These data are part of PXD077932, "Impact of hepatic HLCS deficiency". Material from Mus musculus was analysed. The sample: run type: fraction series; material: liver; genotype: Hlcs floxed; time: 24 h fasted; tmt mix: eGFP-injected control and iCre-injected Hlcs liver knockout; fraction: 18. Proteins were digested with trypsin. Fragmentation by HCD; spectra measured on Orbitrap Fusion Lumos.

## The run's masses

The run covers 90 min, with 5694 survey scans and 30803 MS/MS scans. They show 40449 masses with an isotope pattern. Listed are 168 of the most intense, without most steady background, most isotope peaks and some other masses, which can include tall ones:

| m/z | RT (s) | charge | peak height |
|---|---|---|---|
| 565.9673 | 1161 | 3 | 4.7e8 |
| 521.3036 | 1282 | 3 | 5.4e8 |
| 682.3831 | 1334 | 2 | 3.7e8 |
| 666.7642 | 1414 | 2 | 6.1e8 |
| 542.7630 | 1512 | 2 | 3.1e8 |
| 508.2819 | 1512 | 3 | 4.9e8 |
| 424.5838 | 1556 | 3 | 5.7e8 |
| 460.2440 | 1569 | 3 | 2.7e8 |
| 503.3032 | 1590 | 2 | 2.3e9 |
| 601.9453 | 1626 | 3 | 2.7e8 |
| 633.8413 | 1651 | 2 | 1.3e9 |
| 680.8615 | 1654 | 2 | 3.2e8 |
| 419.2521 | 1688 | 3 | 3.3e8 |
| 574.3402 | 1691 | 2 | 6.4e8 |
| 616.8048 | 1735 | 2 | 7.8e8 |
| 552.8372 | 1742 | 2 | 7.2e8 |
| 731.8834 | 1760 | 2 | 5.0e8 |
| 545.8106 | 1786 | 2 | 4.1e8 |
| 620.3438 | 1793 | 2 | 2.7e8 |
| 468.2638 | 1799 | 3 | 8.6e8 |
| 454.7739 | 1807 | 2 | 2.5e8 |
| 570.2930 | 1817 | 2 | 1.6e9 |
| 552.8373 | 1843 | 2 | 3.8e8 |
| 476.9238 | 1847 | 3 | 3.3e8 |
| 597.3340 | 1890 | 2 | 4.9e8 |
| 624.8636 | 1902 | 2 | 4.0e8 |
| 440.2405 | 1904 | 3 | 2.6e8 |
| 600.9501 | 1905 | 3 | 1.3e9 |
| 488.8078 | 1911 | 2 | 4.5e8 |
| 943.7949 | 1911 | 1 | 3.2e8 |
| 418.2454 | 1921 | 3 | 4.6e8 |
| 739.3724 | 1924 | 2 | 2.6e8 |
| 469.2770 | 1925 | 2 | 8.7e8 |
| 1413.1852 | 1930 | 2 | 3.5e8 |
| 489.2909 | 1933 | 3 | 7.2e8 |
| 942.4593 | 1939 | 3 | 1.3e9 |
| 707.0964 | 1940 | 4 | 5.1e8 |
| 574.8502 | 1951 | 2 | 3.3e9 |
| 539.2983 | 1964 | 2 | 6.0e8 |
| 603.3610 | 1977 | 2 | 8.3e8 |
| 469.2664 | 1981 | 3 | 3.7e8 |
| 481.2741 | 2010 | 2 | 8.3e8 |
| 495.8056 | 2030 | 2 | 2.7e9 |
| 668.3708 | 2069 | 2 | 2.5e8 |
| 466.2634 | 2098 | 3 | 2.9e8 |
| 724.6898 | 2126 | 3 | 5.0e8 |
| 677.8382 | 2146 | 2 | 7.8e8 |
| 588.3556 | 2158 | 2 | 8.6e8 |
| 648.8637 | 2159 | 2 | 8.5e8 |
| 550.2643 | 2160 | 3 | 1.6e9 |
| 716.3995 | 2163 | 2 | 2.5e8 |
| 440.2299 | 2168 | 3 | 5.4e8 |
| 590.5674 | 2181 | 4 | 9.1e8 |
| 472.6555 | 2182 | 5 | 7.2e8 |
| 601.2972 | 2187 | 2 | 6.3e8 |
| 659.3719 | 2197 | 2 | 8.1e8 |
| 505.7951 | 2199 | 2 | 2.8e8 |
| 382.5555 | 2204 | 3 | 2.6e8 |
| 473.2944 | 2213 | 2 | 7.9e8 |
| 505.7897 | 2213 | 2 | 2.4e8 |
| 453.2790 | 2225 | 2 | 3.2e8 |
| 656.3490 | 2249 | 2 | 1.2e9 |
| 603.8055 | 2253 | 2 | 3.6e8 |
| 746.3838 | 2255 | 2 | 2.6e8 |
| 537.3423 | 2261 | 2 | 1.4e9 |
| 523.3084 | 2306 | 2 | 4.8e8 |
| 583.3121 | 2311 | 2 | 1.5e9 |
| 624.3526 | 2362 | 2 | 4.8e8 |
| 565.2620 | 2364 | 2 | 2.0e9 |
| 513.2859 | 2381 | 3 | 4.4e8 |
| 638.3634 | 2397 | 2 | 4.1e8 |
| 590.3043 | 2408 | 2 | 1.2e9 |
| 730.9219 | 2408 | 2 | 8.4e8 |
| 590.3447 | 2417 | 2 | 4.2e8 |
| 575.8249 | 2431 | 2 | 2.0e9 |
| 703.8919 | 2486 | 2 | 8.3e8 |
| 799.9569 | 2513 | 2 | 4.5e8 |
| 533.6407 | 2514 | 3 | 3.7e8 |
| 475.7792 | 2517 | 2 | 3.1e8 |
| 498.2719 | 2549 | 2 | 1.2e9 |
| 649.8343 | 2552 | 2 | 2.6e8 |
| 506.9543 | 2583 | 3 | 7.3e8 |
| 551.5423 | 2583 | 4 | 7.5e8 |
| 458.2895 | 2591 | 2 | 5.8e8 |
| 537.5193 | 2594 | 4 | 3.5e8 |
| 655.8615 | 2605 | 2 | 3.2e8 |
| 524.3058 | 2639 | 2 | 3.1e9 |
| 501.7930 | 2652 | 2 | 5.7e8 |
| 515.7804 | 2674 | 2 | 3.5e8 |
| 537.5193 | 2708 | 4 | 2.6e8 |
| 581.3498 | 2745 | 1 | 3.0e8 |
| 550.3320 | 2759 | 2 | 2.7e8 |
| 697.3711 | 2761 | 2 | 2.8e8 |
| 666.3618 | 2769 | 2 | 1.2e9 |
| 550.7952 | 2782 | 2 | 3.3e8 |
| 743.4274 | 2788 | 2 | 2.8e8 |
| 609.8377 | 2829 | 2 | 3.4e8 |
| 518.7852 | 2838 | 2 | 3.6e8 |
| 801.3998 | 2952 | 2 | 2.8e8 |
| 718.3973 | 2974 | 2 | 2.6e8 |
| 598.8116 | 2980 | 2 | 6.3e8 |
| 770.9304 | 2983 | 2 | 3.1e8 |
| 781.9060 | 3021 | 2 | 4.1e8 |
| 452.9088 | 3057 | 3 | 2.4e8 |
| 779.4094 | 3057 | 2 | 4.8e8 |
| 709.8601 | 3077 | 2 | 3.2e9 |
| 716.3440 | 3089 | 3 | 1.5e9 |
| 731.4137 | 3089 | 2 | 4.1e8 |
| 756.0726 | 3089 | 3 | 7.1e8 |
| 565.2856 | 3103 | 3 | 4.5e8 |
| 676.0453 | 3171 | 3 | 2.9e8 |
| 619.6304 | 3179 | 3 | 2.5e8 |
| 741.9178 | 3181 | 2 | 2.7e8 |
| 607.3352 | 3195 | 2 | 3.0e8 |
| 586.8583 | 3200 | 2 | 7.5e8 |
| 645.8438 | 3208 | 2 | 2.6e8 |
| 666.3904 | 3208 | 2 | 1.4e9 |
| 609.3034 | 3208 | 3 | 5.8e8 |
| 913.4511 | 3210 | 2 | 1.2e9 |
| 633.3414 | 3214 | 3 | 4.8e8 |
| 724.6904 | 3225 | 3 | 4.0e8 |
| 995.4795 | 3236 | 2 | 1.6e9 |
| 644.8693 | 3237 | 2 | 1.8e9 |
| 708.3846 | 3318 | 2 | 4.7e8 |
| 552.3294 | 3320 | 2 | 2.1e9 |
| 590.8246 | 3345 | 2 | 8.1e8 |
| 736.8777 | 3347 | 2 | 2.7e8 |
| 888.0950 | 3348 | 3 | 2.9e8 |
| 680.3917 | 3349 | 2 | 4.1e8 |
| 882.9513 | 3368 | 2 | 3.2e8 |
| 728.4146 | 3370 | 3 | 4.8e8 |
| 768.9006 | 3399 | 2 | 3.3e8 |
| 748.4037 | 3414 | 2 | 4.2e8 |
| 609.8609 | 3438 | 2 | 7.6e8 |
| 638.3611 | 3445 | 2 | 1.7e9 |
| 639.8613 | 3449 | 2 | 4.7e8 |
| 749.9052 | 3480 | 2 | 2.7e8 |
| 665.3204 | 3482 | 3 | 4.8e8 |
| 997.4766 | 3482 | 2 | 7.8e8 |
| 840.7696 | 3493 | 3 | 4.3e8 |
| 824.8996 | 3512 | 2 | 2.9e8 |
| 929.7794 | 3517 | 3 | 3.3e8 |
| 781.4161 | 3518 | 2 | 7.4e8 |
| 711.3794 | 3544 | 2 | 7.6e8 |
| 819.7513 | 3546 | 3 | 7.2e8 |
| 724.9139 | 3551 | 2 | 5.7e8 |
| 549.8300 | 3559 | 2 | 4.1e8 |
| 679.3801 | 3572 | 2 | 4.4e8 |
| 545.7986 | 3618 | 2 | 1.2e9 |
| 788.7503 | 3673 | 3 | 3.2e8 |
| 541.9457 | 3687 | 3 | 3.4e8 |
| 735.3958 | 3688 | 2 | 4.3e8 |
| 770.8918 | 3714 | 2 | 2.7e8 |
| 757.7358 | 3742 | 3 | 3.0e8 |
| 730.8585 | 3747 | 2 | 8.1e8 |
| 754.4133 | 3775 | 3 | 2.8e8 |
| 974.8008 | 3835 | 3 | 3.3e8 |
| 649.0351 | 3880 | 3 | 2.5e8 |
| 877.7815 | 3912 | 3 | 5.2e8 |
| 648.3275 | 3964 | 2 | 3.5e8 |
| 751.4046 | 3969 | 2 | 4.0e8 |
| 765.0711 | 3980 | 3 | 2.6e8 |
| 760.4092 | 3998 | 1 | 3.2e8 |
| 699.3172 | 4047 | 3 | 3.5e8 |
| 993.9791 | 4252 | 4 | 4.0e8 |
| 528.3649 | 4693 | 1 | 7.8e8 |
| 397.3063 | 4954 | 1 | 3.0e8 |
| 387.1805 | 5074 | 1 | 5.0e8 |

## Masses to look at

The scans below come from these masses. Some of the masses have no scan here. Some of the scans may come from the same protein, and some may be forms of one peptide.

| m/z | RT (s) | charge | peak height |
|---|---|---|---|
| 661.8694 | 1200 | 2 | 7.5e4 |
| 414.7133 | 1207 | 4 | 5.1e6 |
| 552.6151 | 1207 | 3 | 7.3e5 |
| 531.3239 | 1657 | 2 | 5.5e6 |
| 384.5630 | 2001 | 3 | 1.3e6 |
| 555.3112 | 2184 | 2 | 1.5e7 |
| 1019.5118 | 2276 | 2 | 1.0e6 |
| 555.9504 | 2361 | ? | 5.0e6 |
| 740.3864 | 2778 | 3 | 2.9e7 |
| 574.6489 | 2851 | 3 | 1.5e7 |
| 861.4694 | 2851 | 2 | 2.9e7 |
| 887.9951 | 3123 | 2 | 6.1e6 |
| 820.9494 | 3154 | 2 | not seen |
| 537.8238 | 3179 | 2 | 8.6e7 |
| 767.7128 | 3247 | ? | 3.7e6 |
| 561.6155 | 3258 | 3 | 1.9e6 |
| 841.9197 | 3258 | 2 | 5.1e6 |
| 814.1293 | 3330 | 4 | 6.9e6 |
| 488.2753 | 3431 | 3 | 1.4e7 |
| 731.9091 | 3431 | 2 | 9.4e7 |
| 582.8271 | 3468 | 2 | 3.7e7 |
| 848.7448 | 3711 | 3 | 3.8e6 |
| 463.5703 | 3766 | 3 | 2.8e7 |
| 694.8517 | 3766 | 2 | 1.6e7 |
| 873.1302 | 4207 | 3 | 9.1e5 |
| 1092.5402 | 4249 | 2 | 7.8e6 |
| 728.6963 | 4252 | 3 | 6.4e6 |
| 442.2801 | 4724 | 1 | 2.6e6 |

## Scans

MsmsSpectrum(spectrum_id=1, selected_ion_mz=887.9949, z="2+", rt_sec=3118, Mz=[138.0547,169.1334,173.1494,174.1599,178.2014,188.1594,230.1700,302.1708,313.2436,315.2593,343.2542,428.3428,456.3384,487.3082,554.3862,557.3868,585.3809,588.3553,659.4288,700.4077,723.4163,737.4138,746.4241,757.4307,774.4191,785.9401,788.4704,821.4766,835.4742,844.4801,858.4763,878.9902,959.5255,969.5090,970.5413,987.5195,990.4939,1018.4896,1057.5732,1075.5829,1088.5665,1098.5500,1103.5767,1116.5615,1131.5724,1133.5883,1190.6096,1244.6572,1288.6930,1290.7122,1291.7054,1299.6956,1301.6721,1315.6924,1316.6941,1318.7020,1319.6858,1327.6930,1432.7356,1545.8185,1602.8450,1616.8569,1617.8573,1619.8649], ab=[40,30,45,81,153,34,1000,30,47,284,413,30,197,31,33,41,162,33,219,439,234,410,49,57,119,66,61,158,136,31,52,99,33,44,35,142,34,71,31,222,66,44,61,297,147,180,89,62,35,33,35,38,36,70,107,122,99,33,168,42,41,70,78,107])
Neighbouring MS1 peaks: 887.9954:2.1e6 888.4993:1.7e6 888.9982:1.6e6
First choice: [TMT6plex]-IIEN[Deamidated]GETEK[TMT6plex]PVS
Match confidence: firm
Source protein: Oligoribonuclease, mitochondrial (Rexo2, Q9D8S4)
Marked peaks:
  230.17 cleaved tag
  302.17 y3
  315.26 a1
  343.25 b1
  428.34 a2
  456.34 b2
  487.31 int. EK[TMT6plex]
  554.39 int. K[TMT6plex]PV
  557.39 a3
  585.38 b3
  588.36 int. TEK[TMT6plex]
  659.43 y4
  700.41 b4
  737.41 b9²⁺
  757.43 b5
  785.94 b10²⁺
  788.47 y5
  835.47 b11²⁺
  878.99 prec-H2O²⁺
  959.53 a7
  969.51 b7-H2O
  987.52 b7
  1057.57 y8-H2O
  1075.58 y8
  1088.57 a8
  1098.55 b8-H2O
  1116.56 b8
  1190.61 y9
  1432.74 y11

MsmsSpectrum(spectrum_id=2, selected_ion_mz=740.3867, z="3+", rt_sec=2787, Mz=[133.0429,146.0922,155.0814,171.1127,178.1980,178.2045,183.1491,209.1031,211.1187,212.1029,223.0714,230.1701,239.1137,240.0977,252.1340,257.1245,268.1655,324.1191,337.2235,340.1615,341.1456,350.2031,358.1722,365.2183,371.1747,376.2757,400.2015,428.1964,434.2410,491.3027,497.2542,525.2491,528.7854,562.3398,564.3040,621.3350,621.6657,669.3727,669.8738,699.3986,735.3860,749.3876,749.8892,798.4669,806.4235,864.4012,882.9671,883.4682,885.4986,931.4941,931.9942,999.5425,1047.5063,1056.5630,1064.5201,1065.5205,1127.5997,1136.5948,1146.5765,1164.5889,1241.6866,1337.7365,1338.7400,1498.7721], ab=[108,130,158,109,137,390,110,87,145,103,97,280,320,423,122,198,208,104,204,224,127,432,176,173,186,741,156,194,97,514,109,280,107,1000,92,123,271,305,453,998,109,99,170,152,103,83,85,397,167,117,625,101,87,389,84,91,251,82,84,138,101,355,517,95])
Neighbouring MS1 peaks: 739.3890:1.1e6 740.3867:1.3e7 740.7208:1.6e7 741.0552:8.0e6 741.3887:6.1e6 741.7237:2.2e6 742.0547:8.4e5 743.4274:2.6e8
First choice: QQTPPGLC[Carbamidomethyl]PLAGNSVHADK[TMT6plex]
Match confidence: firm
Source protein: Oligoribonuclease, mitochondrial (Rexo2, Q9D8S4)
Marked peaks:
  133.04 immonium C(cam)
  155.08 int. PG
  171.11 int. GL
  209.10 int. HA
  230.17 cleaved tag
  239.11 b2-H2O
  240.10 b2-NH3
  252.13 int. PPG
  257.12 b2
  268.17 int. PGL
  340.16 b3-H2O
  341.15 b3-NH3
  350.20 y4²⁺
  358.17 b3
  365.22 int. PPGL
  371.17 int. LC[Carbamidomethyl]P
  376.28 y1
  428.20 int. PGLC[Carbamidomethyl]
  491.30 y2
  525.25 int. PPGLC[Carbamidomethyl]
  528.79 y8²⁺
  562.34 y3
  564.30 y9²⁺
  621.34 y16³⁺
  621.67 y16³⁺ M+1
  669.37 y11²⁺
  669.87 y11²⁺ M+1
  699.40 y4
  749.39 y12²⁺
  749.89 y12²⁺ M+1
  798.47 y5
  864.40 b8-H2O
  882.97 y15²⁺
  885.50 y6
  931.49 y16²⁺
  999.54 y7
  1056.56 y8
  1127.60 y9
  1337.74 y11
  1338.74 y11 M+1

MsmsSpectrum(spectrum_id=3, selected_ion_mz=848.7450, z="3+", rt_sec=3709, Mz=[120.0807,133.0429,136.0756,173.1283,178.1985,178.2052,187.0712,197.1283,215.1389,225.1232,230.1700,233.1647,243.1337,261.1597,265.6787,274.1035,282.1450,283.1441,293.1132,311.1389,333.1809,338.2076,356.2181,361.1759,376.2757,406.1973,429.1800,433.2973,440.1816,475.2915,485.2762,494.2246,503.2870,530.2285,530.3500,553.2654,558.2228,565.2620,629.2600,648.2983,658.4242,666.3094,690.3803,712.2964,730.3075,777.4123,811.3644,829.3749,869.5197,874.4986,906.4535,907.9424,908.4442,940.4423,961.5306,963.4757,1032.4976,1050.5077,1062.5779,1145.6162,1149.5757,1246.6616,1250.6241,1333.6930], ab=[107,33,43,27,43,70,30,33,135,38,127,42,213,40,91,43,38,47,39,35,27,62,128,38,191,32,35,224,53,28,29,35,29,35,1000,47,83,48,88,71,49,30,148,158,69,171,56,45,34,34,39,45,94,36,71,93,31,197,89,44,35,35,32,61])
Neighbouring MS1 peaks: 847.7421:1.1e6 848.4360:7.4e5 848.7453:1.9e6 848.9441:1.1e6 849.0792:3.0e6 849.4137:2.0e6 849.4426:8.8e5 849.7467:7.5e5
First choice: ELLFYPPSM[Oxidation]EATVSGESC[Carbamidomethyl]PGK[TMT6plex]
Match confidence: good
Source protein: BOS complex subunit NOMO1 (Nomo1, Q6GQT9)
Marked peaks:
  120.08 immonium F
  133.04 immonium C(cam)
  136.08 immonium Y
  187.07 int. GE
  215.14 a2
  225.12 b2-H2O
  230.17 cleaved tag
  233.16 int. LF-CO
  243.13 b2
  261.16 int. LF
  265.68 y3²⁺
  274.10 int. SGE
  282.15 int. PPS
  283.14 int. FY-CO
  311.14 int. FY
  338.21 b3-H2O
  356.22 b3
  376.28 y1
  429.18 int. PPSM[Oxidation]
  433.30 y2
  475.29 a4
  485.28 b4-H2O
  503.29 b4
  530.35 y3
  558.22 int. PPSM[Oxidation]E
  629.26 int. PPSM[Oxidation]EA
  690.38 y4
  777.41 y5
  906.45 y6
  963.48 y7
  1032.50 y8-H2O
  1050.51 y8
  1149.58 y9
  1250.62 y10

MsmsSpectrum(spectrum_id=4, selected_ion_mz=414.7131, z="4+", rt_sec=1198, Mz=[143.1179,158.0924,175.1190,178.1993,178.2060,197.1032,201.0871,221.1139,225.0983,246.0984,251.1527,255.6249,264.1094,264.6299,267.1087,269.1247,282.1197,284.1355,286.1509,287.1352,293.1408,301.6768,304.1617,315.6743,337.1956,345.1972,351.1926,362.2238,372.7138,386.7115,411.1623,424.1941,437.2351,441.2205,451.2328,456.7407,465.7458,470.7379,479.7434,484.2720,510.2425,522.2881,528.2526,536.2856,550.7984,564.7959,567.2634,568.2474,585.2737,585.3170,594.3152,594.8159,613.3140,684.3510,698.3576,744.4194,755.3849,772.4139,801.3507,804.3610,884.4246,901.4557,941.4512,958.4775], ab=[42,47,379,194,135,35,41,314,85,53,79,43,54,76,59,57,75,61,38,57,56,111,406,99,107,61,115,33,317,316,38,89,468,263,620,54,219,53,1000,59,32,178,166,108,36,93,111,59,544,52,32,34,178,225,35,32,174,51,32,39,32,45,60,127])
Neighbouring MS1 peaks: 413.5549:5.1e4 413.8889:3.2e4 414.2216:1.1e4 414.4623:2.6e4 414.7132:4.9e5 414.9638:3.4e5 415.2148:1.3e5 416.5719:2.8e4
First choice: [TMT6plex]-DREAAEGLGSHER
Match confidence: firm
Source protein: Calpain-2 catalytic subunit (Capn2, O08529)
Marked peaks:
  158.09 y1-NH3
  175.12 y1
  197.10 int. SH-CO
  201.09 int. EA
  221.11 y3²⁺
  225.10 int. SH
  251.15 b2²⁺
  255.62 y4-H2O²⁺
  264.11 int. GSH-H2O
  264.63 y4²⁺
  267.11 int. HE
  282.12 int. GSH
  284.14 y5-H2O²⁺
  286.15 y2-H2O
  287.14 y2-NH3
  293.14 y5²⁺
  304.16 y2
  315.67 b3²⁺
  345.20 b1
  351.19 b4²⁺
  386.71 b5²⁺
  411.16 int. GSHE
  424.19 y3-NH3
  441.22 y3
  451.23 b6²⁺
  470.74 b7-H2O²⁺
  479.74 b7²⁺
  484.27 b2-NH3
  510.24 y4-H2O
  528.25 y4
  536.29 b8²⁺
  564.80 b9²⁺
  567.26 y5-H2O
  568.25 y5-NH3
  585.27 y5
  613.31 b3-NH3
  684.35 b4-NH3
  698.36 y6
  744.42 a5
  755.38 y7
  772.41 b5
  884.42 y8
  901.46 b6
  941.45 b7-NH3
  958.48 b7

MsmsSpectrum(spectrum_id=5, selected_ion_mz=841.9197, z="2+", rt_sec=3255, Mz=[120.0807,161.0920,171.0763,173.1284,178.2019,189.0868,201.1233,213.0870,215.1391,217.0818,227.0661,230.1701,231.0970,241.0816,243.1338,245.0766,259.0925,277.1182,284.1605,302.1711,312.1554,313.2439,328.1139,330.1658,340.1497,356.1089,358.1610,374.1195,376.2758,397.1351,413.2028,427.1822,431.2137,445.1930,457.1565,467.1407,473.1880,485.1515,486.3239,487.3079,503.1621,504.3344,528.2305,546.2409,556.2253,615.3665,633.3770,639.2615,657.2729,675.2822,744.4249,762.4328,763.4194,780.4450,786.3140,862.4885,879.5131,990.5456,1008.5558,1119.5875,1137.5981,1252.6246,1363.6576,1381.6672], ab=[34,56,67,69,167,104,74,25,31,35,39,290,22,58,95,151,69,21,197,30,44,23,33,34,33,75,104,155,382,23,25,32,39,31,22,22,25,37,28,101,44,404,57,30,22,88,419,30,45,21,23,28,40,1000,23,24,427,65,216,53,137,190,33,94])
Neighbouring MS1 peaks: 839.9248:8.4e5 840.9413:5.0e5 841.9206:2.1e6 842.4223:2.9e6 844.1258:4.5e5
First choice: TSLEDEEVFEQK[TMT6plex]
Match confidence: firm
Source protein: Mitochondrial tRNA-specific 2-thiouridylase 1 (Trmu, Q9DAT5)
Marked peaks:
  120.08 immonium F
  161.09 a2
  171.08 b2-H2O
  173.13 int. SL-CO
  189.09 b2
  201.12 int. SL
  215.14 int. LE-CO
  217.08 int. ED-CO
  227.07 int. ED-H2O
  230.17 cleaved tag
  231.10 int. EE-CO
  241.08 int. EE-H2O
  243.13 int. LE
  245.08 int. ED
  259.09 int. EE
  277.12 int. FE
  284.16 b3-H2O
  302.17 b3
  312.16 int. SLE-H2O
  330.17 int. SLE
  340.15 int. LED-H2O
  356.11 int. EDE-H2O
  358.16 int. LED
  374.12 int. EDE
  376.28 y1
  413.20 b4-H2O
  431.21 b4
  445.19 int. SLED
  473.19 int. DEEV
  486.32 y2-H2O
  487.31 y2-NH3
  503.16 int. EDEE
  504.33 y2
  528.23 b5-H2O
  546.24 b5
  615.37 y3-H2O
  633.38 y3
  657.27 b6-H2O
  675.28 b6
  762.43 y4-H2O
  763.42 y4-NH3
  780.45 y4
  786.31 b7-H2O
  862.49 y5-NH3
  879.51 y5
  990.55 y6-H2O
  1008.56 y6
  1119.59 y7-H2O
  1137.60 y7
  1252.62 y8
  1363.66 y9-H2O
  1381.67 y9

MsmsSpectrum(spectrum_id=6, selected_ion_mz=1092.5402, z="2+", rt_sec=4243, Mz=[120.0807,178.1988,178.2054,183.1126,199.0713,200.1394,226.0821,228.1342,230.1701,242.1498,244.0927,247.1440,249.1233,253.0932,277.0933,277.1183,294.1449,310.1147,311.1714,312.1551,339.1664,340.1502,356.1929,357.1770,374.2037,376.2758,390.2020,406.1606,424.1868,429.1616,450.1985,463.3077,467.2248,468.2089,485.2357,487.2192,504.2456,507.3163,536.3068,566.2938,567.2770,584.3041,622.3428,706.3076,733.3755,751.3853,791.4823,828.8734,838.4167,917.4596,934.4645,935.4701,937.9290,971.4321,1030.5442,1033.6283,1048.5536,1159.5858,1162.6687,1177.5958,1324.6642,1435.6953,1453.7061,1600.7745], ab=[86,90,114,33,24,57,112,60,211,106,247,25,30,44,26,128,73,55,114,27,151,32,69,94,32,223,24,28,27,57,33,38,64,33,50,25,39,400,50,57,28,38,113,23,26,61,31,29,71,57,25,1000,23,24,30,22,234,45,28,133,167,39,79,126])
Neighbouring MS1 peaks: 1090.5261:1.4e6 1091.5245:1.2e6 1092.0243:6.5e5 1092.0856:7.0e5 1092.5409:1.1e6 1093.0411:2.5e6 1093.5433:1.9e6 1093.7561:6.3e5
First choice: ENIQVFEFELPSEDMK[TMT6plex]
Match confidence: firm
Source protein: Aldo-keto reductase family 1, member C19 (Akr1c19, G3X9Y6)
Marked peaks:
  120.08 immonium F
  200.14 int. NI-CO
  226.08 b2-H2O
  228.13 int. NI
  230.17 cleaved tag
  242.15 int. IQ
  244.09 b2
  247.14 int. VF
  249.12 int. FE-CO
  277.12 int. FE
  339.17 b3-H2O
  340.15 b3-NH3
  356.19 int. NIQ
  357.18 b3
  376.28 y1
  390.20 int. FEL
  406.16 int. EFE
  424.19 int. FEF
  429.16 int. PSED
  467.22 b4-H2O
  468.21 b4-NH3
  485.24 b4
  504.25 int. QVFE
  507.32 y2
  566.29 b5-H2O
  567.28 b5-NH3
  584.30 b5
  622.34 y3
  733.38 y4-H2O
  751.39 y4
  838.42 y5
  917.46 y6-H2O
  935.47 y6
  1030.54 y7-H2O
  1048.55 y7
  1159.59 y8-H2O
  1177.60 y8
  1324.66 y9
  1435.70 y10-H2O
  1453.71 y10
  1600.77 y11

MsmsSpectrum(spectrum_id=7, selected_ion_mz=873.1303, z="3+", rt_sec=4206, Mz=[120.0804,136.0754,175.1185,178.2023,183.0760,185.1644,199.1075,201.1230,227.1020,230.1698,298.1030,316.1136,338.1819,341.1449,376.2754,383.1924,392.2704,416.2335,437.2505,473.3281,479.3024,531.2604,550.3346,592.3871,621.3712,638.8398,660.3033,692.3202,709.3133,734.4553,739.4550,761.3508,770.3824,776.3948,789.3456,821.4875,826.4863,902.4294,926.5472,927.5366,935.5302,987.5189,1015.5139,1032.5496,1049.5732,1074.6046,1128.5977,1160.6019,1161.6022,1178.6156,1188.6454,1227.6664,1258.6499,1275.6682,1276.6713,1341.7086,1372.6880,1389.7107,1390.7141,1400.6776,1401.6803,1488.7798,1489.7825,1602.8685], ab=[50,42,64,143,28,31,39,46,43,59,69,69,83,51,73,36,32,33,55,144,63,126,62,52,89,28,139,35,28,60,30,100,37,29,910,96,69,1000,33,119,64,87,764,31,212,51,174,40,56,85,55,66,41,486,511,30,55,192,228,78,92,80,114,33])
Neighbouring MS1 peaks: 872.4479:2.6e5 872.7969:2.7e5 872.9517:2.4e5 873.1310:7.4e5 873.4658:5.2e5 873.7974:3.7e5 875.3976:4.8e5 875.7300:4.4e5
First choice: [TMT6plex]-GEDEELLIVNPENNSLALVYR isolated at M+1
Match confidence: firm
Source protein: Prolyl 3-hydroxylase OGFOD1 (Ogfod1, Q3U0K8)
Marked peaks:
  136.08 immonium Y
  175.12 y1
  199.11 int. PE-CO
  201.12 int. SL
  227.10 int. PE
  230.17 cleaved tag
  338.18 y2
  341.14 int. NPE
  416.23 b2
  437.25 y3
  531.26 b3
  550.33 y4
  621.37 y5
  660.30 b4
  734.46 y6
  761.35 a5
  789.35 b5
  821.49 y7
  902.43 b6
  935.53 y8
  987.52 a7
  1015.51 b7
  1032.55 y9-NH3
  1049.57 y9
  1128.60 b8
  1160.60 y10-H2O
  1161.60 y10-H2O M+1
  1178.62 y10
  1227.67 b9
  1258.65 y11-NH3
  1275.67 y11
  1276.67 y11 M+1
  1341.71 b10
  1372.69 y12-NH3
  1389.71 y12
  1390.71 y12 M+1
  1488.78 y13
  1489.78 y13 M+1

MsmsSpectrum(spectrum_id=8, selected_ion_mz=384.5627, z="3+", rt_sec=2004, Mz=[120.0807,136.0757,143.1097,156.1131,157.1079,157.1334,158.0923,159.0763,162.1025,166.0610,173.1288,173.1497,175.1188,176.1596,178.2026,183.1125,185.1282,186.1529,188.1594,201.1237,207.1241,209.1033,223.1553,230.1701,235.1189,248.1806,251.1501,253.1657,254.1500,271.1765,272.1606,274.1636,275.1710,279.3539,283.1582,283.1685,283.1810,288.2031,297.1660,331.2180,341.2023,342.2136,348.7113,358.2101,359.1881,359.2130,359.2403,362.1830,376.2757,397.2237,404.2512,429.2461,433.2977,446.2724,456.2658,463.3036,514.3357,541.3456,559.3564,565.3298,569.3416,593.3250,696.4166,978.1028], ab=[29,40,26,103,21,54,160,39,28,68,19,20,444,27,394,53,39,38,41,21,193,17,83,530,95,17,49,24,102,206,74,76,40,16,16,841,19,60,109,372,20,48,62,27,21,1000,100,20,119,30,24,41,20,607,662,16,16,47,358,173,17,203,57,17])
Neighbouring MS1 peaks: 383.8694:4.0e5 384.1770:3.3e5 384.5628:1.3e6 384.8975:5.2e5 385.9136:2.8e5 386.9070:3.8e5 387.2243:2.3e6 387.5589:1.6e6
First choice: [TMT6plex]-EPHISALR
Match confidence: firm
Source protein: Prolyl 3-hydroxylase OGFOD1 (Ogfod1, Q3U0K8)
Marked peaks:
  157.11 y1-H2O
  157.13 int. AL-CO
  158.09 y1-NH3
  159.08 int. SA
  173.13 int. IS-CO
  175.12 y1
  183.11 int. IS-H2O
  185.13 int. AL
  201.12 int. IS
  207.12 int. PH-CO
  223.16 int. HI-CO
  230.17 cleaved tag
  235.12 int. PH
  251.15 int. HI
  254.15 int. ISA-H2O
  271.18 y2-NH3
  272.16 int. ISA
  288.20 y2
  297.17 b3²⁺
  331.22 a1
  342.21 y3-NH3
  348.71 y6²⁺
  359.21 b1
  359.24 y3
  397.22 b5²⁺
  429.25 y4-NH3
  446.27 y4
  456.27 b2
  541.35 y5-H2O
  559.36 y5
  565.33 a3
  593.33 b3
  696.42 y6

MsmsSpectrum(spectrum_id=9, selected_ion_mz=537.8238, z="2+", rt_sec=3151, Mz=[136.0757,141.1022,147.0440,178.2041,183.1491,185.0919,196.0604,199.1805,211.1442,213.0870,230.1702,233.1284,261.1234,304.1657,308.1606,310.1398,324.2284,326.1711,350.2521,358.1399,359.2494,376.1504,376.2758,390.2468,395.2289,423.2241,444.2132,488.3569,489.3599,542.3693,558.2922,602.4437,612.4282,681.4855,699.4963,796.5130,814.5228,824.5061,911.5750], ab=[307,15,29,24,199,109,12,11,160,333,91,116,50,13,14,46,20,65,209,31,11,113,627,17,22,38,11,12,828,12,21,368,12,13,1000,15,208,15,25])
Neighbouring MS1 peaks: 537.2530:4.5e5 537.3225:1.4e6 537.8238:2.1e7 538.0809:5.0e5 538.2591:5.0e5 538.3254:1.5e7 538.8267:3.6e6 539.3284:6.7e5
First choice: [Acetyl]-M[Oxidation]SVPLLK[TMT6plex]
Match confidence: good
Source protein: Noelin (Olfm1, O88998)
Marked peaks:
  183.15 int. PL-CO
  211.14 int. PL
  213.09 b2-CH4SO
  230.17 cleaved tag
  324.23 int. PLL
  350.25 y4²⁺
  358.14 b3-H2O
  359.25 y1-NH3
  376.15 b3
  376.28 y1
  489.36 y2
  602.44 y3
  681.49 y4-H2O
  699.50 y4

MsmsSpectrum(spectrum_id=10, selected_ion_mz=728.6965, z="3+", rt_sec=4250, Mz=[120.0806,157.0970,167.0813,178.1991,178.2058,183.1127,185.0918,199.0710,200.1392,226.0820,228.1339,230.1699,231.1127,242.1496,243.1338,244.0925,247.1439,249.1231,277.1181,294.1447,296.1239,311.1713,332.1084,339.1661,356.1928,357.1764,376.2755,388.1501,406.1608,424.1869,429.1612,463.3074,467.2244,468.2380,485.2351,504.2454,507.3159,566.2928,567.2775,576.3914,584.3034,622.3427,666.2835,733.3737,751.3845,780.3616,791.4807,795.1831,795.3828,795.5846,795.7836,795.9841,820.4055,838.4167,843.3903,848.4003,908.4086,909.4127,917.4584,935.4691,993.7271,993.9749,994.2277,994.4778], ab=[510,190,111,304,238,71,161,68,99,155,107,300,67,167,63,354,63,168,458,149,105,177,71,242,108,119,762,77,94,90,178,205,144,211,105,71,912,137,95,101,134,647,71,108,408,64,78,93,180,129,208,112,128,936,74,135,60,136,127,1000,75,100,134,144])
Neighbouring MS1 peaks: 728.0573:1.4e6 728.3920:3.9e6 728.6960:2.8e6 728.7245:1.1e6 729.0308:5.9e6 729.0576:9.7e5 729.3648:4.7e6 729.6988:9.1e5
Same neutral mass as scan 6, in a different charge state and at about the same time. Recurring here: that scan's b4, b5, y1, y2, y3, y4, y5 and y6.
First choice: ENIQVFEFELPSEDMK[TMT6plex]
Match confidence: firm
Source protein: Aldo-keto reductase family 1, member C19 (Akr1c19, G3X9Y6)
Marked peaks:
  120.08 immonium F
  157.10 int. PS-CO
  167.08 int. PS-H2O
  185.09 int. PS
  200.14 int. NI-CO
  226.08 b2-H2O
  228.13 int. NI
  230.17 cleaved tag
  242.15 int. IQ
  243.13 int. EL
  244.09 b2
  247.14 int. VF
  249.12 int. FE-CO
  277.12 int. FE
  332.11 int. SED
  339.17 b3-H2O
  356.19 int. NIQ
  357.18 b3
  376.28 y1
  388.15 int. EFE-H2O
  406.16 int. EFE
  424.19 int. FEF
  429.16 int. PSED
  467.22 b4-H2O
  468.24 y6²⁺
  485.24 b4
  504.25 int. QVFE
  507.32 y2
  566.29 b5-H2O
  567.28 b5-NH3
  584.30 b5
  622.34 y3
  733.37 y4-H2O
  751.38 y4
  820.41 y5-H2O
  838.42 y5
  843.39 b7-NH3
  917.46 y6-H2O
  935.47 y6

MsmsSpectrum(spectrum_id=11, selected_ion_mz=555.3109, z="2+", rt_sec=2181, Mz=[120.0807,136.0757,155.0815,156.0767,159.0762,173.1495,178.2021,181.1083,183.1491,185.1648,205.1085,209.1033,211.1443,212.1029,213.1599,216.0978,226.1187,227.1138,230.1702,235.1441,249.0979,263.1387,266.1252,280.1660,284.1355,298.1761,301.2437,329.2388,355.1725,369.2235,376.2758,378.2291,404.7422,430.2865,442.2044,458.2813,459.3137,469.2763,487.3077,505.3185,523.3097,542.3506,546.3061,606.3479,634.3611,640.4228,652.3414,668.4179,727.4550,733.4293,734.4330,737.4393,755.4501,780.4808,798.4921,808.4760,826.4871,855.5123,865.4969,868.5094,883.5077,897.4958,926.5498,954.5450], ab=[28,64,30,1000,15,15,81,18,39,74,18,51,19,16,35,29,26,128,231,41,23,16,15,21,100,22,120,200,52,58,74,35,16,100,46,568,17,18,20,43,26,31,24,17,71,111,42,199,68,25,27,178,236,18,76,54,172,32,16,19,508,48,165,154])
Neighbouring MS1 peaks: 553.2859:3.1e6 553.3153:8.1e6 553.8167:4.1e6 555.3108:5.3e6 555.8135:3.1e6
First choice: [TMT6plex]-VEPLSAGAH
Match confidence: firm
Source protein: Leukotriene-B4 omega-hydroxylase 3 (Cyp4f14, Q9EP75)
Marked peaks:
  156.08 y1
  159.08 int. SA
  183.15 int. PL-CO
  209.10 y2-H2O
  211.14 int. PL
  216.10 int. SAG
  227.11 y2
  230.17 cleaved tag
  266.13 y3-H2O
  280.17 int. PLS-H2O
  284.14 y3
  298.18 int. PLS
  301.24 a1
  329.24 b1
  355.17 y4
  430.29 a2
  442.20 y5
  458.28 b2
  546.31 prec-H2O²⁺
  640.42 a4
  652.34 y7
  668.42 b4
  727.46 a5
  737.44 b5-H2O
  755.45 b5
  798.49 a6
  808.48 b6-H2O
  826.49 b6
  855.51 a7
  865.50 b7-H2O
  883.51 b7
  926.55 a8
  954.55 b8

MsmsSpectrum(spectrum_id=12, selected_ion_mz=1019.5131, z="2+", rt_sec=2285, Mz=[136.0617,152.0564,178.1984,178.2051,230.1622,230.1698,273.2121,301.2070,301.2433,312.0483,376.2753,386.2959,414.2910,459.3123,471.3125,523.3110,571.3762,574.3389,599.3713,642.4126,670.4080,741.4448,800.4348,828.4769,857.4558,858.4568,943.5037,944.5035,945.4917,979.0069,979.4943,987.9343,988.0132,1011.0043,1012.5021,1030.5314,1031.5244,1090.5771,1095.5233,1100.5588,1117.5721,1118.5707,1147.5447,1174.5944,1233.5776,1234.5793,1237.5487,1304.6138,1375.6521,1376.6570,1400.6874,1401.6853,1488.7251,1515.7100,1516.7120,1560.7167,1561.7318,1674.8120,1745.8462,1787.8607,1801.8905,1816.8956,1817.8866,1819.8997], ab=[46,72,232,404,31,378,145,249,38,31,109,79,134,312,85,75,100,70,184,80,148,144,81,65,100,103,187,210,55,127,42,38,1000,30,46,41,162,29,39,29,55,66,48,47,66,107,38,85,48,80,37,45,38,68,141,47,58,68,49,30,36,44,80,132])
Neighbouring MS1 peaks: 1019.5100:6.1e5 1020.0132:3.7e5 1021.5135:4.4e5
First choice: [TMT6plex]-ALGQAASDSSGPEDM[Oxidation]K[TMT6plex]
Match confidence: firm
Source protein: BOS complex subunit NOMO1 (Nomo1, Q6GQT9)
Marked peaks:
  230.17 cleaved tag
  273.21 a1
  301.21 b1
  376.28 y1
  386.30 a2
  414.29 b2
  459.31 y2-CH4SO
  471.31 b3
  523.31 y2
  571.38 a4
  574.34 y3-CH4SO
  599.37 b4
  642.41 a5
  670.41 b5
  741.44 b6
  800.43 y5-CH4SO
  828.48 b7
  857.46 y6-CH4SO
  858.46 y6-CH4SO M+1
  943.50 b8
  944.50 b8 M+1
  1011.00 prec-NH3²⁺
  1030.53 b9
  1031.52 y8-CH4SO
  1095.52 y8
  1117.57 b10
  1118.57 b10 M+1
  1174.59 b11
  1233.58 y10-CH4SO
  1304.61 y11-CH4SO
  1375.65 y12-CH4SO
  1376.66 y12-CH4SO M+1
  1400.69 b13
  1401.69 b13 M+1
  1515.71 b14

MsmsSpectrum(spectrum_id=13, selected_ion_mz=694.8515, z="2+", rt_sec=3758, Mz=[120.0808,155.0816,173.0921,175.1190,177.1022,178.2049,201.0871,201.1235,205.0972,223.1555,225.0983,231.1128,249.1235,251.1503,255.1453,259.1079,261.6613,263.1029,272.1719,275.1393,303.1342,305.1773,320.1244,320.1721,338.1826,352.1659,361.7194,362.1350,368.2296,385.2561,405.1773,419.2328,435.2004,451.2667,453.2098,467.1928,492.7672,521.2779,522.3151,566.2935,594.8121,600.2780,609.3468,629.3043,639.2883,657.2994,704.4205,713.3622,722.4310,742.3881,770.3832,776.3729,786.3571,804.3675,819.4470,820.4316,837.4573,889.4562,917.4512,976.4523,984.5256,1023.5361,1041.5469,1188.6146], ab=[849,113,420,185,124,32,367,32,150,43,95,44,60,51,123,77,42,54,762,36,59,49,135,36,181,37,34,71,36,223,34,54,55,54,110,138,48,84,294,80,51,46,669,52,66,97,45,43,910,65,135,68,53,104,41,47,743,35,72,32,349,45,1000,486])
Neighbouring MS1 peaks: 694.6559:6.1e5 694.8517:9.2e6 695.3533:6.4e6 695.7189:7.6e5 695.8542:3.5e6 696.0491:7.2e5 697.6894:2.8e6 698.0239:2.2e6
First choice: AEFGFDLSHIPR
Match confidence: firm
Source protein: Trans-1,2-dihydrobenzene-1,2-diol dehydrogenase (Dhdh, Q9DBB8)
Marked peaks:
  120.08 immonium F
  173.09 a2
  175.12 y1
  177.10 int. FG-CO
  201.09 b2
  201.12 int. LS
  205.10 int. FG
  223.16 int. HI-CO
  225.10 int. SH
  251.15 int. HI
  255.15 y2-NH3
  263.10 int. FD
  272.17 y2
  320.12 int. GFD
  320.17 int. LSH-H2O
  338.18 int. LSH
  352.17 int. FGF
  361.72 y6²⁺
  368.23 y3-NH3
  385.26 y3
  405.18 b4
  419.23 y7²⁺
  451.27 int. LSHI
  453.21 int. DLSH
  467.19 int. FGFD
  492.77 y8²⁺
  521.28 y9²⁺
  522.32 y4
  594.81 y10²⁺
  609.35 y5
  704.42 y6-H2O
  722.43 y6
  819.45 y7-H2O
  820.43 y7-NH3
  837.46 y7
  984.53 y8
  1023.54 y9-H2O
  1041.55 y9
  1188.61 y10

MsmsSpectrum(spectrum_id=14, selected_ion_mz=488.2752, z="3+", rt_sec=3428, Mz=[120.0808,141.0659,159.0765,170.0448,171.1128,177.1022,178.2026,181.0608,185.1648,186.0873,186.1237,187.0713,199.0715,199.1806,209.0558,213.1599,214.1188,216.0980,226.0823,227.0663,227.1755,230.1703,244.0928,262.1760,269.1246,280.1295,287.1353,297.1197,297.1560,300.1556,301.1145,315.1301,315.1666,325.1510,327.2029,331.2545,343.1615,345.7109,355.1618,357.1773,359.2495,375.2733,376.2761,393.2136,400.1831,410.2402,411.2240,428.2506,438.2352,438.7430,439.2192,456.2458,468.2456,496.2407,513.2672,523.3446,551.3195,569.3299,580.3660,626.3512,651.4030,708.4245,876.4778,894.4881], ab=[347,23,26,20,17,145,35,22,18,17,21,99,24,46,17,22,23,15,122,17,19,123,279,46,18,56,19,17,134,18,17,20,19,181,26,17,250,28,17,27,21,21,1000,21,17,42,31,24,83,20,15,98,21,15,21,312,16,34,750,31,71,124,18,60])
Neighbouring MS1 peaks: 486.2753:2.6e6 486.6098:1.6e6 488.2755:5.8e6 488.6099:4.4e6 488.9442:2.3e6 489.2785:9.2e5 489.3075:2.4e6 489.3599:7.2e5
First choice: ENVLIGEGAGFK[TMT6plex]
Match confidence: firm
Source protein: Medium-chain specific acyl-CoA dehydrogenase, mitochondrial (Acadm, P45952)
Marked peaks:
  120.08 immonium F
  159.08 int. GE-CO
  171.11 int. IG
  185.16 int. VL-CO
  186.09 int. GAG
  186.12 int. NV-CO
  187.07 int. GE
  199.18 int. LI-CO
  213.16 int. VL
  214.12 int. NV
  216.10 a2
  226.08 b2-H2O
  227.07 b2-NH3
  227.18 int. LI
  230.17 cleaved tag
  244.09 b2
  262.18 y2²⁺
  300.16 int. IGE
  315.13 int. GEGA
  315.17 a3
  325.15 b3-H2O
  327.20 int. NVL
  343.16 b3
  357.18 int. IGEG
  359.25 y1-NH3
  376.28 y1
  428.25 a4
  438.24 b4-H2O
  438.74 y7-H2O²⁺
  439.22 b4-NH3
  456.25 b4
  523.34 y2
  551.32 b5-H2O
  569.33 b5
  580.37 y3
  626.35 b6
  651.40 y4
  708.42 y5
  876.48 y7-H2O
  894.49 y7

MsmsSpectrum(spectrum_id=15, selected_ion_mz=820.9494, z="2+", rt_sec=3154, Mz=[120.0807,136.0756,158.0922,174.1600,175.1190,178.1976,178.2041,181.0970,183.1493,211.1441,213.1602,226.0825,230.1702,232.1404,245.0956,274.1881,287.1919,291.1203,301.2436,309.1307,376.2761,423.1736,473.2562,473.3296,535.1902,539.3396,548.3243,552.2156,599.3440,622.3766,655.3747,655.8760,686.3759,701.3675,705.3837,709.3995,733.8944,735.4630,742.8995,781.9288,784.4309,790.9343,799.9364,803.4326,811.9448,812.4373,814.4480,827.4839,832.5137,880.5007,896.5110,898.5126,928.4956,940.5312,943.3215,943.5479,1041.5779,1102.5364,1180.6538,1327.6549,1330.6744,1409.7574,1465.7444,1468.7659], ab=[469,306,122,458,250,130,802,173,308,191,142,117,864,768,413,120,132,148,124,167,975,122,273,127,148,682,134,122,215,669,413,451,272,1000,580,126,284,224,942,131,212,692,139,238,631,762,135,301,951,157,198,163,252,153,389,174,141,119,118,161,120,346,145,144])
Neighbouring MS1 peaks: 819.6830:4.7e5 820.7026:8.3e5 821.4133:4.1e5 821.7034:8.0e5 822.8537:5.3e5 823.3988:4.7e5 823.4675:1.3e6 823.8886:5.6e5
First choice: [TMT6plex]-GGELDINLRPDGR
Match confidence: firm
Source protein: Phenazine biosynthesis-like domain-containing protein 2 (Pbld2, Q9CXN7)
Marked peaks:
  158.09 y1-NH3
  175.12 y1
  230.17 cleaved tag
  232.14 y2
  287.19 b1
  473.26 b3
  599.34 b9²⁺
  701.37 b5
  705.38 b11²⁺
  733.89 b12²⁺
  811.94 prec-H2O²⁺
  812.44 prec-NH3²⁺
  814.45 b6
  928.50 b7
  940.53 y8
  1041.58 b8
  1180.65 b9-NH3
  1409.76 b11

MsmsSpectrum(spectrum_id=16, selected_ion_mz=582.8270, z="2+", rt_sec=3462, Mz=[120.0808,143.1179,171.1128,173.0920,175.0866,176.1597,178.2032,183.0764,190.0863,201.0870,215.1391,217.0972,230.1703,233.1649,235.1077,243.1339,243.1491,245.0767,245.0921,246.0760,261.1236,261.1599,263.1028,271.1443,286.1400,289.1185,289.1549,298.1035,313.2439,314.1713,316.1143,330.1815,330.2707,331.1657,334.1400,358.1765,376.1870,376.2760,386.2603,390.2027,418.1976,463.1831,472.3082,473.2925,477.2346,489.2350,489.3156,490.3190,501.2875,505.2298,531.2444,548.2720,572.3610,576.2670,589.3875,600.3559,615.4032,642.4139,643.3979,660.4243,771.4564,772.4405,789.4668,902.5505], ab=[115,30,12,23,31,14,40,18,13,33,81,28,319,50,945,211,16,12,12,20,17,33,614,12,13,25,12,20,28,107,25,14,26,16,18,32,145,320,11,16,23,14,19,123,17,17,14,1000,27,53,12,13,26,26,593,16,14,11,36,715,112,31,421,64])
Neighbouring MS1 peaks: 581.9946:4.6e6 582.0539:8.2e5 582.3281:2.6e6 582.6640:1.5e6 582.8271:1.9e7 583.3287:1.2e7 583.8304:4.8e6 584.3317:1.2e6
First choice: DFLEAVNK[TMT6plex]
Match confidence: firm
Source protein: 26S proteasome regulatory subunit 7 (Psmc2, P46471)
Marked peaks:
  120.08 immonium F
  143.12 int. AV-CO
  171.11 int. AV
  173.09 int. EA-CO
  183.08 int. EA-H2O
  201.09 int. EA
  215.14 int. LE-CO
  230.17 cleaved tag
  233.16 int. FL-CO
  235.11 a2
  243.13 int. LE
  245.09 b2-H2O
  261.16 int. FL
  263.10 b2
  314.17 int. LEA
  358.18 b3-H2O
  376.19 b3
  376.28 y1
  390.20 int. FLE
  472.31 y2-H2O
  473.29 y2-NH3
  477.23 a4
  490.32 y2
  505.23 b4
  548.27 a5
  572.36 y3-NH3
  576.27 b5
  589.39 y3
  642.41 y4-H2O
  643.40 y4-NH3
  660.42 y4
  771.46 y5-H2O
  772.44 y5-NH3
  789.47 y5
  902.55 y6

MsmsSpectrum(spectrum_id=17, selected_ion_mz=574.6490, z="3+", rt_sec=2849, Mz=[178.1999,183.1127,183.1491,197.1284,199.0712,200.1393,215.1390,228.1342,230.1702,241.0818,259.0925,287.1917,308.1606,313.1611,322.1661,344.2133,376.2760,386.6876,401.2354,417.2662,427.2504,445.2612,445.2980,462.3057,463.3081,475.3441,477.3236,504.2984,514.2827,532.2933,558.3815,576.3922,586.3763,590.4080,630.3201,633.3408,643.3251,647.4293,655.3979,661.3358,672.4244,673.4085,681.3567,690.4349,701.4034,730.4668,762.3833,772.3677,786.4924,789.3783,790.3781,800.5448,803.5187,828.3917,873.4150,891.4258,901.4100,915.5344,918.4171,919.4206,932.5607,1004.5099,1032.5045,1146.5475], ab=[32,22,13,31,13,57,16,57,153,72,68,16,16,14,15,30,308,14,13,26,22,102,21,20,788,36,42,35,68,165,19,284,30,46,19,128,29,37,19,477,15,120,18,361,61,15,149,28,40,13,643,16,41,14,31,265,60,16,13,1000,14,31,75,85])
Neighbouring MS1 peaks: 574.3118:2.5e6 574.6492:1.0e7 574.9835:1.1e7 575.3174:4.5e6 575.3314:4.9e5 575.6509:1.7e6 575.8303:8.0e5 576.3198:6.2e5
First choice: [TMT6plex]-GGTSEEEINLSK[TMT6plex]
Match confidence: firm
Source protein: Carboxylesterase 1E (Ces1e, Q64176)
Marked peaks:
  200.14 int. IN-CO
  228.13 int. IN
  230.17 cleaved tag
  241.08 int. EE-H2O
  259.09 int. EE
  287.19 b1
  344.21 b2
  376.28 y1
  417.27 a3
  427.25 b3-H2O
  445.26 b3
  445.30 y2-H2O
  463.31 y2
  504.30 a4
  514.28 b4-H2O
  532.29 b4
  558.38 y3-H2O
  576.39 y3
  633.34 a5
  643.33 b5-H2O
  661.34 b5
  672.42 y4-H2O
  673.41 y4-NH3
  681.36 y10-NH3²⁺
  690.43 y4
  762.38 a6
  772.37 b6-H2O
  786.49 y5-NH3
  790.38 b6
  803.52 y5
  891.43 a7
  901.41 b7-H2O
  915.53 y6-NH3
  919.42 b7
  932.56 y6
  1004.51 a8
  1032.50 b8
  1146.55 b9

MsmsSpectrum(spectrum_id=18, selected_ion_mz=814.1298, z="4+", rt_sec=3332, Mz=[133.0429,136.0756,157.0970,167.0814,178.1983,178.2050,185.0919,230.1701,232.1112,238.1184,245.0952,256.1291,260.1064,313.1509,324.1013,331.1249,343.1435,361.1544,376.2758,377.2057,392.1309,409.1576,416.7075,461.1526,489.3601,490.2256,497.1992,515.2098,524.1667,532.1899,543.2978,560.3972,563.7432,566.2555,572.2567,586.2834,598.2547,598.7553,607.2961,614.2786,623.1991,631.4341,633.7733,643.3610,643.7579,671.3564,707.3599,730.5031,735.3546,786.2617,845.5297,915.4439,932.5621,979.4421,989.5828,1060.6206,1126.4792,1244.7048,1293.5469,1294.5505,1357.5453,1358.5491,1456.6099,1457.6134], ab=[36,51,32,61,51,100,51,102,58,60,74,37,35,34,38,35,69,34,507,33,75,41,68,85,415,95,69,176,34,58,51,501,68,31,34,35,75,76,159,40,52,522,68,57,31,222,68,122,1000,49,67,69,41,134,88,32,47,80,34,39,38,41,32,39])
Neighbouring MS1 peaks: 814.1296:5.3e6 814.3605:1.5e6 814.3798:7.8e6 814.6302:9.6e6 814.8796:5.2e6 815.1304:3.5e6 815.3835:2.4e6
First choice: [TMT6plex]-M[Oxidation]TEQPMM[Dioxidation]C[Carbamidomethyl]AYC[Carbamidomethyl]VTEPSAGSDVAAIK[TMT6plex]
Match confidence: tentative
Other contenders: [TMT6plex]-M[Oxidation]TEQPM[Dioxidation]MC[Carbamidomethyl]AYC[Carbamidomethyl]VTEPSAGSDVAAIK[TMT6plex] - tentative
Positional isomers that this scan does not fully resolve.
Source protein: Medium-chain specific acyl-CoA dehydrogenase, mitochondrial (Acadm, P45952)
Marked peaks, taking the likeliest candidate:
  133.04 immonium C(cam)
  136.08 immonium Y
  157.10 int. PS-CO
  167.08 int. PS-H2O
  185.09 int. PS
  230.17 cleaved tag
  232.11 int. C[Carbamidomethyl]V-CO
  238.12 int. PSA-H2O
  256.13 int. PSA
  260.11 int. C[Carbamidomethyl]V
  313.15 int. PSAG
  324.10 int. YC[Carbamidomethyl]
  331.12 int. AGSD
  343.14 int. C[Carbamidomethyl]VT-H2O
  361.15 int. C[Carbamidomethyl]VT
  376.28 y1
  377.21 b1
  392.13 int. PMM[Dioxidation]
  489.36 y2
  515.21 int. PSAGSD
  543.30 b3-CH4SO
  560.40 y3
  607.30 b3
  623.20 int. PMM[Dioxidation]C[Carbamidomethyl]A
  631.43 y4
  671.36 b4-CH4SO
  707.36 a4
  730.50 y5
  735.35 b4
  786.26 int. PMM[Dioxidation]C[Carbamidomethyl]AY
  845.53 y6
  932.56 y7
  989.58 y8
  1060.62 y9
  1126.48 b7
  1244.70 y11
  1293.55 b9-CH4SO
  1294.55 b9-CH4SO M+1
  1357.55 b9
  1358.55 b9 M+1
  1456.61 b10-CH4SO
  1457.61 b10-CH4SO M+1

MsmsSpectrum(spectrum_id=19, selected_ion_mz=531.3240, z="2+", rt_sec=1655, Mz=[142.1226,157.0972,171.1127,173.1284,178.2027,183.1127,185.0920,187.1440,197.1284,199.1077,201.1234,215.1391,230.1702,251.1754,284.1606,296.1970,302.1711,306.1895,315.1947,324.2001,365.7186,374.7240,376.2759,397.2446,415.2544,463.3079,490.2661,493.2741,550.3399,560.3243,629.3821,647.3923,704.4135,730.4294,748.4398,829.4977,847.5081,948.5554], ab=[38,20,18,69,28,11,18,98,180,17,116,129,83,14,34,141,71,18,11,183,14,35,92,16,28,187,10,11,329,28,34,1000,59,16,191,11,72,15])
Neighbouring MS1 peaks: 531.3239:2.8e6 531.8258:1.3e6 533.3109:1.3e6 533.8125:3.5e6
First choice: ITVTPSSK[TMT6plex]
Match confidence: firm
Source protein: BOS complex subunit NOMO1 (Nomo1, Q6GQT9)
Marked peaks:
  157.10 int. PS-CO
  171.11 int. TP-CO
  173.13 int. TV-CO
  183.11 int. TV-H2O
  185.09 int. PS
  187.14 a2
  197.13 b2-H2O
  199.11 int. TP
  201.12 int. TV
  215.14 b2
  230.17 cleaved tag
  284.16 int. TVT-H2O
  296.20 b3-H2O
  302.17 int. TVT
  315.19 y4-H2O²⁺
  324.20 y4²⁺
  365.72 y5-H2O²⁺
  374.72 y5²⁺
  376.28 y1
  397.24 b4-H2O
  415.25 b4
  463.31 y2
  550.34 y3
  629.38 y4-H2O
  647.39 y4
  730.43 y5-H2O
  748.44 y5
  829.50 y6-H2O
  847.51 y6
  948.56 y7

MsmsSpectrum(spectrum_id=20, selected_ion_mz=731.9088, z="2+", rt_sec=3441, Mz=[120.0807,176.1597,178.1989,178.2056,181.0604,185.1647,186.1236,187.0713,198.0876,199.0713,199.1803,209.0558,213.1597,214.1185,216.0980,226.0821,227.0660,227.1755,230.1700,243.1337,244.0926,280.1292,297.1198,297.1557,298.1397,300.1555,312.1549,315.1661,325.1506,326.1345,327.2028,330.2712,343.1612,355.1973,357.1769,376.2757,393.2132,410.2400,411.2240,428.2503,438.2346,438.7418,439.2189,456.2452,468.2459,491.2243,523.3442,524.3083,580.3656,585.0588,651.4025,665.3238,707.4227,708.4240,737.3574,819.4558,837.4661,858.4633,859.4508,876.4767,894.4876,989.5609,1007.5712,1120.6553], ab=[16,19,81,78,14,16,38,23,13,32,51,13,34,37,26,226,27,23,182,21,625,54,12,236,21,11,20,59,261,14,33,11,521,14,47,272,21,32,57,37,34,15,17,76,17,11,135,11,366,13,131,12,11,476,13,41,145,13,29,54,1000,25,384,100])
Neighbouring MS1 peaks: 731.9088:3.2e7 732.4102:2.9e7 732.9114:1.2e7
Same neutral mass as scan 14, at another charge and at about the same time. Recurring here: that scan's b3, b4, y1, y2, y3, y4, y5 and y7.
First choice: ENVLIGEGAGFK[TMT6plex]
Match confidence: firm
Source protein: Medium-chain specific acyl-CoA dehydrogenase, mitochondrial (Acadm, P45952)
Marked peaks:
  120.08 immonium F
  185.16 int. VL-CO
  186.12 int. NV-CO
  187.07 int. GE
  199.18 int. LI-CO
  213.16 int. VL
  214.12 int. NV
  216.10 a2
  226.08 b2-H2O
  227.07 b2-NH3
  227.18 int. LI
  230.17 cleaved tag
  244.09 b2
  300.16 int. IGE
  315.17 a3
  325.15 b3-H2O
  326.13 b3-NH3
  327.20 int. NVL
  343.16 b3
  357.18 int. IGEG
  376.28 y1
  428.25 a4
  438.23 b4-H2O
  438.74 y7-H2O²⁺
  439.22 b4-NH3
  456.25 b4
  523.34 y2
  580.37 y3
  651.40 y4
  708.42 y5
  819.46 y6-H2O
  837.47 y6
  876.48 y7-H2O
  894.49 y7
  989.56 y8-H2O
  1007.57 y8
  1120.66 y9

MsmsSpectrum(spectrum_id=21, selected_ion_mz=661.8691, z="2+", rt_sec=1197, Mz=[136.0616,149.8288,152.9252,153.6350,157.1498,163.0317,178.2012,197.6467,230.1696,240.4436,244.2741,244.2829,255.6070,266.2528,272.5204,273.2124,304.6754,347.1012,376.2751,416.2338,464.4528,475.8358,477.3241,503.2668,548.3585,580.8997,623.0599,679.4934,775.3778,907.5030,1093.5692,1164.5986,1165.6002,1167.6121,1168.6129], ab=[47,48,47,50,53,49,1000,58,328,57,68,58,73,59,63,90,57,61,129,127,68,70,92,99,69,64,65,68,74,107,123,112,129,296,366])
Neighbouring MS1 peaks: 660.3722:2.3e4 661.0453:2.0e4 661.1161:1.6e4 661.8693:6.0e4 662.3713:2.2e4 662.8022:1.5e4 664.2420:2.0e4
First choice: [TMT6plex]-ADSANSATK[TMT6plex]
Match confidence: firm
Source protein: FYN-binding protein 1 (Fyb1, O35601)
Marked peaks:
  230.17 cleaved tag
  273.21 a1
  376.28 y1
  416.23 b2
  477.32 y2
  503.27 b3
  548.36 y3
  775.38 b6
  907.50 y7

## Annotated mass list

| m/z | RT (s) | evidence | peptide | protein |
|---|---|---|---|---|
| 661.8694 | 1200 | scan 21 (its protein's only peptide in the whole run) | [TMT6plex]-ADSANSATK[TMT6plex] | Fyb1 (rests on one peptide) |
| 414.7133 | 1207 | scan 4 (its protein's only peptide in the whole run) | [TMT6plex]-DREAAEGLGSHER | Capn2 (rests on one peptide) |
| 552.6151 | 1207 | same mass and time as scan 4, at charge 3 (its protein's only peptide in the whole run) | [TMT6plex]-DREAAEGLGSHER | Capn2 (rests on one peptide) |
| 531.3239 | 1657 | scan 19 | ITVTPSSK[TMT6plex] | Nomo1 |
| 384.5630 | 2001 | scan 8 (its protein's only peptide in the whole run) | [TMT6plex]-EPHISALR | Ogfod1 (rests on one peptide) |
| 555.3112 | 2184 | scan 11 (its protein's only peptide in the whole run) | [TMT6plex]-VEPLSAGAH | Cyp4f14 (rests on one peptide) |
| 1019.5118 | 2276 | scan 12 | [TMT6plex]-ALGQAASDSSGPEDM[Oxidation]K[TMT6plex] | Nomo1 |
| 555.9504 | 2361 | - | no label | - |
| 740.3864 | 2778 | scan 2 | QQTPPGLC[Carbamidomethyl]PLAGNSVHADK[TMT6plex] | Rexo2 |
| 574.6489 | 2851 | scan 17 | [TMT6plex]-GGTSEEEINLSK[TMT6plex] | Ces1e |
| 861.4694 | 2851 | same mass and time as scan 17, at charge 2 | [TMT6plex]-GGTSEEEINLSK[TMT6plex] | Ces1e |
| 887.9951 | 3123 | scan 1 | [TMT6plex]-IIEN[Deamidated]GETEK[TMT6plex]PVS | Rexo2 |
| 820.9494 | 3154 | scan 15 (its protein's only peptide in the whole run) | [TMT6plex]-GGELDINLRPDGR | Pbld2 (rests on one peptide) |
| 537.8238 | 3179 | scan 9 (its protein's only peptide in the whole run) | [Acetyl]-M[Oxidation]SVPLLK[TMT6plex] | Olfm1 (rests on one peptide) |
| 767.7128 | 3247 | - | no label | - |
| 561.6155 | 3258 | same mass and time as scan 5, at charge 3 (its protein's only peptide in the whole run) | TSLEDEEVFEQK[TMT6plex] | Trmu (rests on one peptide) |
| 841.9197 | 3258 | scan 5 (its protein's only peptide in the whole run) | TSLEDEEVFEQK[TMT6plex] | Trmu (rests on one peptide) |
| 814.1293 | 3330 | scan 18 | [TMT6plex]-M[Oxidation]TEQPMM[Dioxidation]C[Carbamidomethyl]AYC[Carbamidomethyl]VTEPSAGSDVAAIK[TMT6plex] (site uncertain) | Acadm |
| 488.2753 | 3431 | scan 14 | ENVLIGEGAGFK[TMT6plex] | Acadm |
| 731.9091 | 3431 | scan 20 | ENVLIGEGAGFK[TMT6plex] | Acadm |
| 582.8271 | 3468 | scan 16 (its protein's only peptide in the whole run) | DFLEAVNK[TMT6plex] | Psmc2 (rests on one peptide) |
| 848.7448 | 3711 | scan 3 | ELLFYPPSM[Oxidation]EATVSGESC[Carbamidomethyl]PGK[TMT6plex] | Nomo1 |
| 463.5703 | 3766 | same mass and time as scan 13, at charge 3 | AEFGFDLSHIPR | Dhdh |
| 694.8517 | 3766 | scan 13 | AEFGFDLSHIPR | Dhdh |
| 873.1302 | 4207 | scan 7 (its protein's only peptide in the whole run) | [TMT6plex]-GEDEELLIVNPENNSLALVYR isolated at M+1 | Ogfod1 (rests on one peptide) |
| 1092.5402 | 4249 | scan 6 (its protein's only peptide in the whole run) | ENIQVFEFELPSEDMK[TMT6plex] | Akr1c19 (rests on one peptide) |
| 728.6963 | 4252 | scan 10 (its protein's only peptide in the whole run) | ENIQVFEFELPSEDMK[TMT6plex] | Akr1c19 (rests on one peptide) |
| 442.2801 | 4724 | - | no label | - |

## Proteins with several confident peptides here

- Scans 1 and 2: 2 peptides of Oligoribonuclease, mitochondrial (Rexo2, Q9D8S4). These scans cover residues 130-148 and 226-237 of its 237 residues.
- Scans 3, 12 and 19: 3 peptides of BOS complex subunit NOMO1 (Nomo1, Q6GQT9). These scans cover residues 755-783 and 1188-1203 of its 1214 residues.
- Scans 7 and 8: 2 peptides of Prolyl 3-hydroxylase OGFOD1 (Ogfod1, Q3U0K8). These scans cover residues 109-116 and 488-508 of its 545 residues.
- Scans 14, 18 and 20: 2 peptides of Medium-chain specific acyl-CoA dehydrogenase, mitochondrial (Acadm, P45952). These scans cover residues 149-173 and 260-271 of its 421 residues.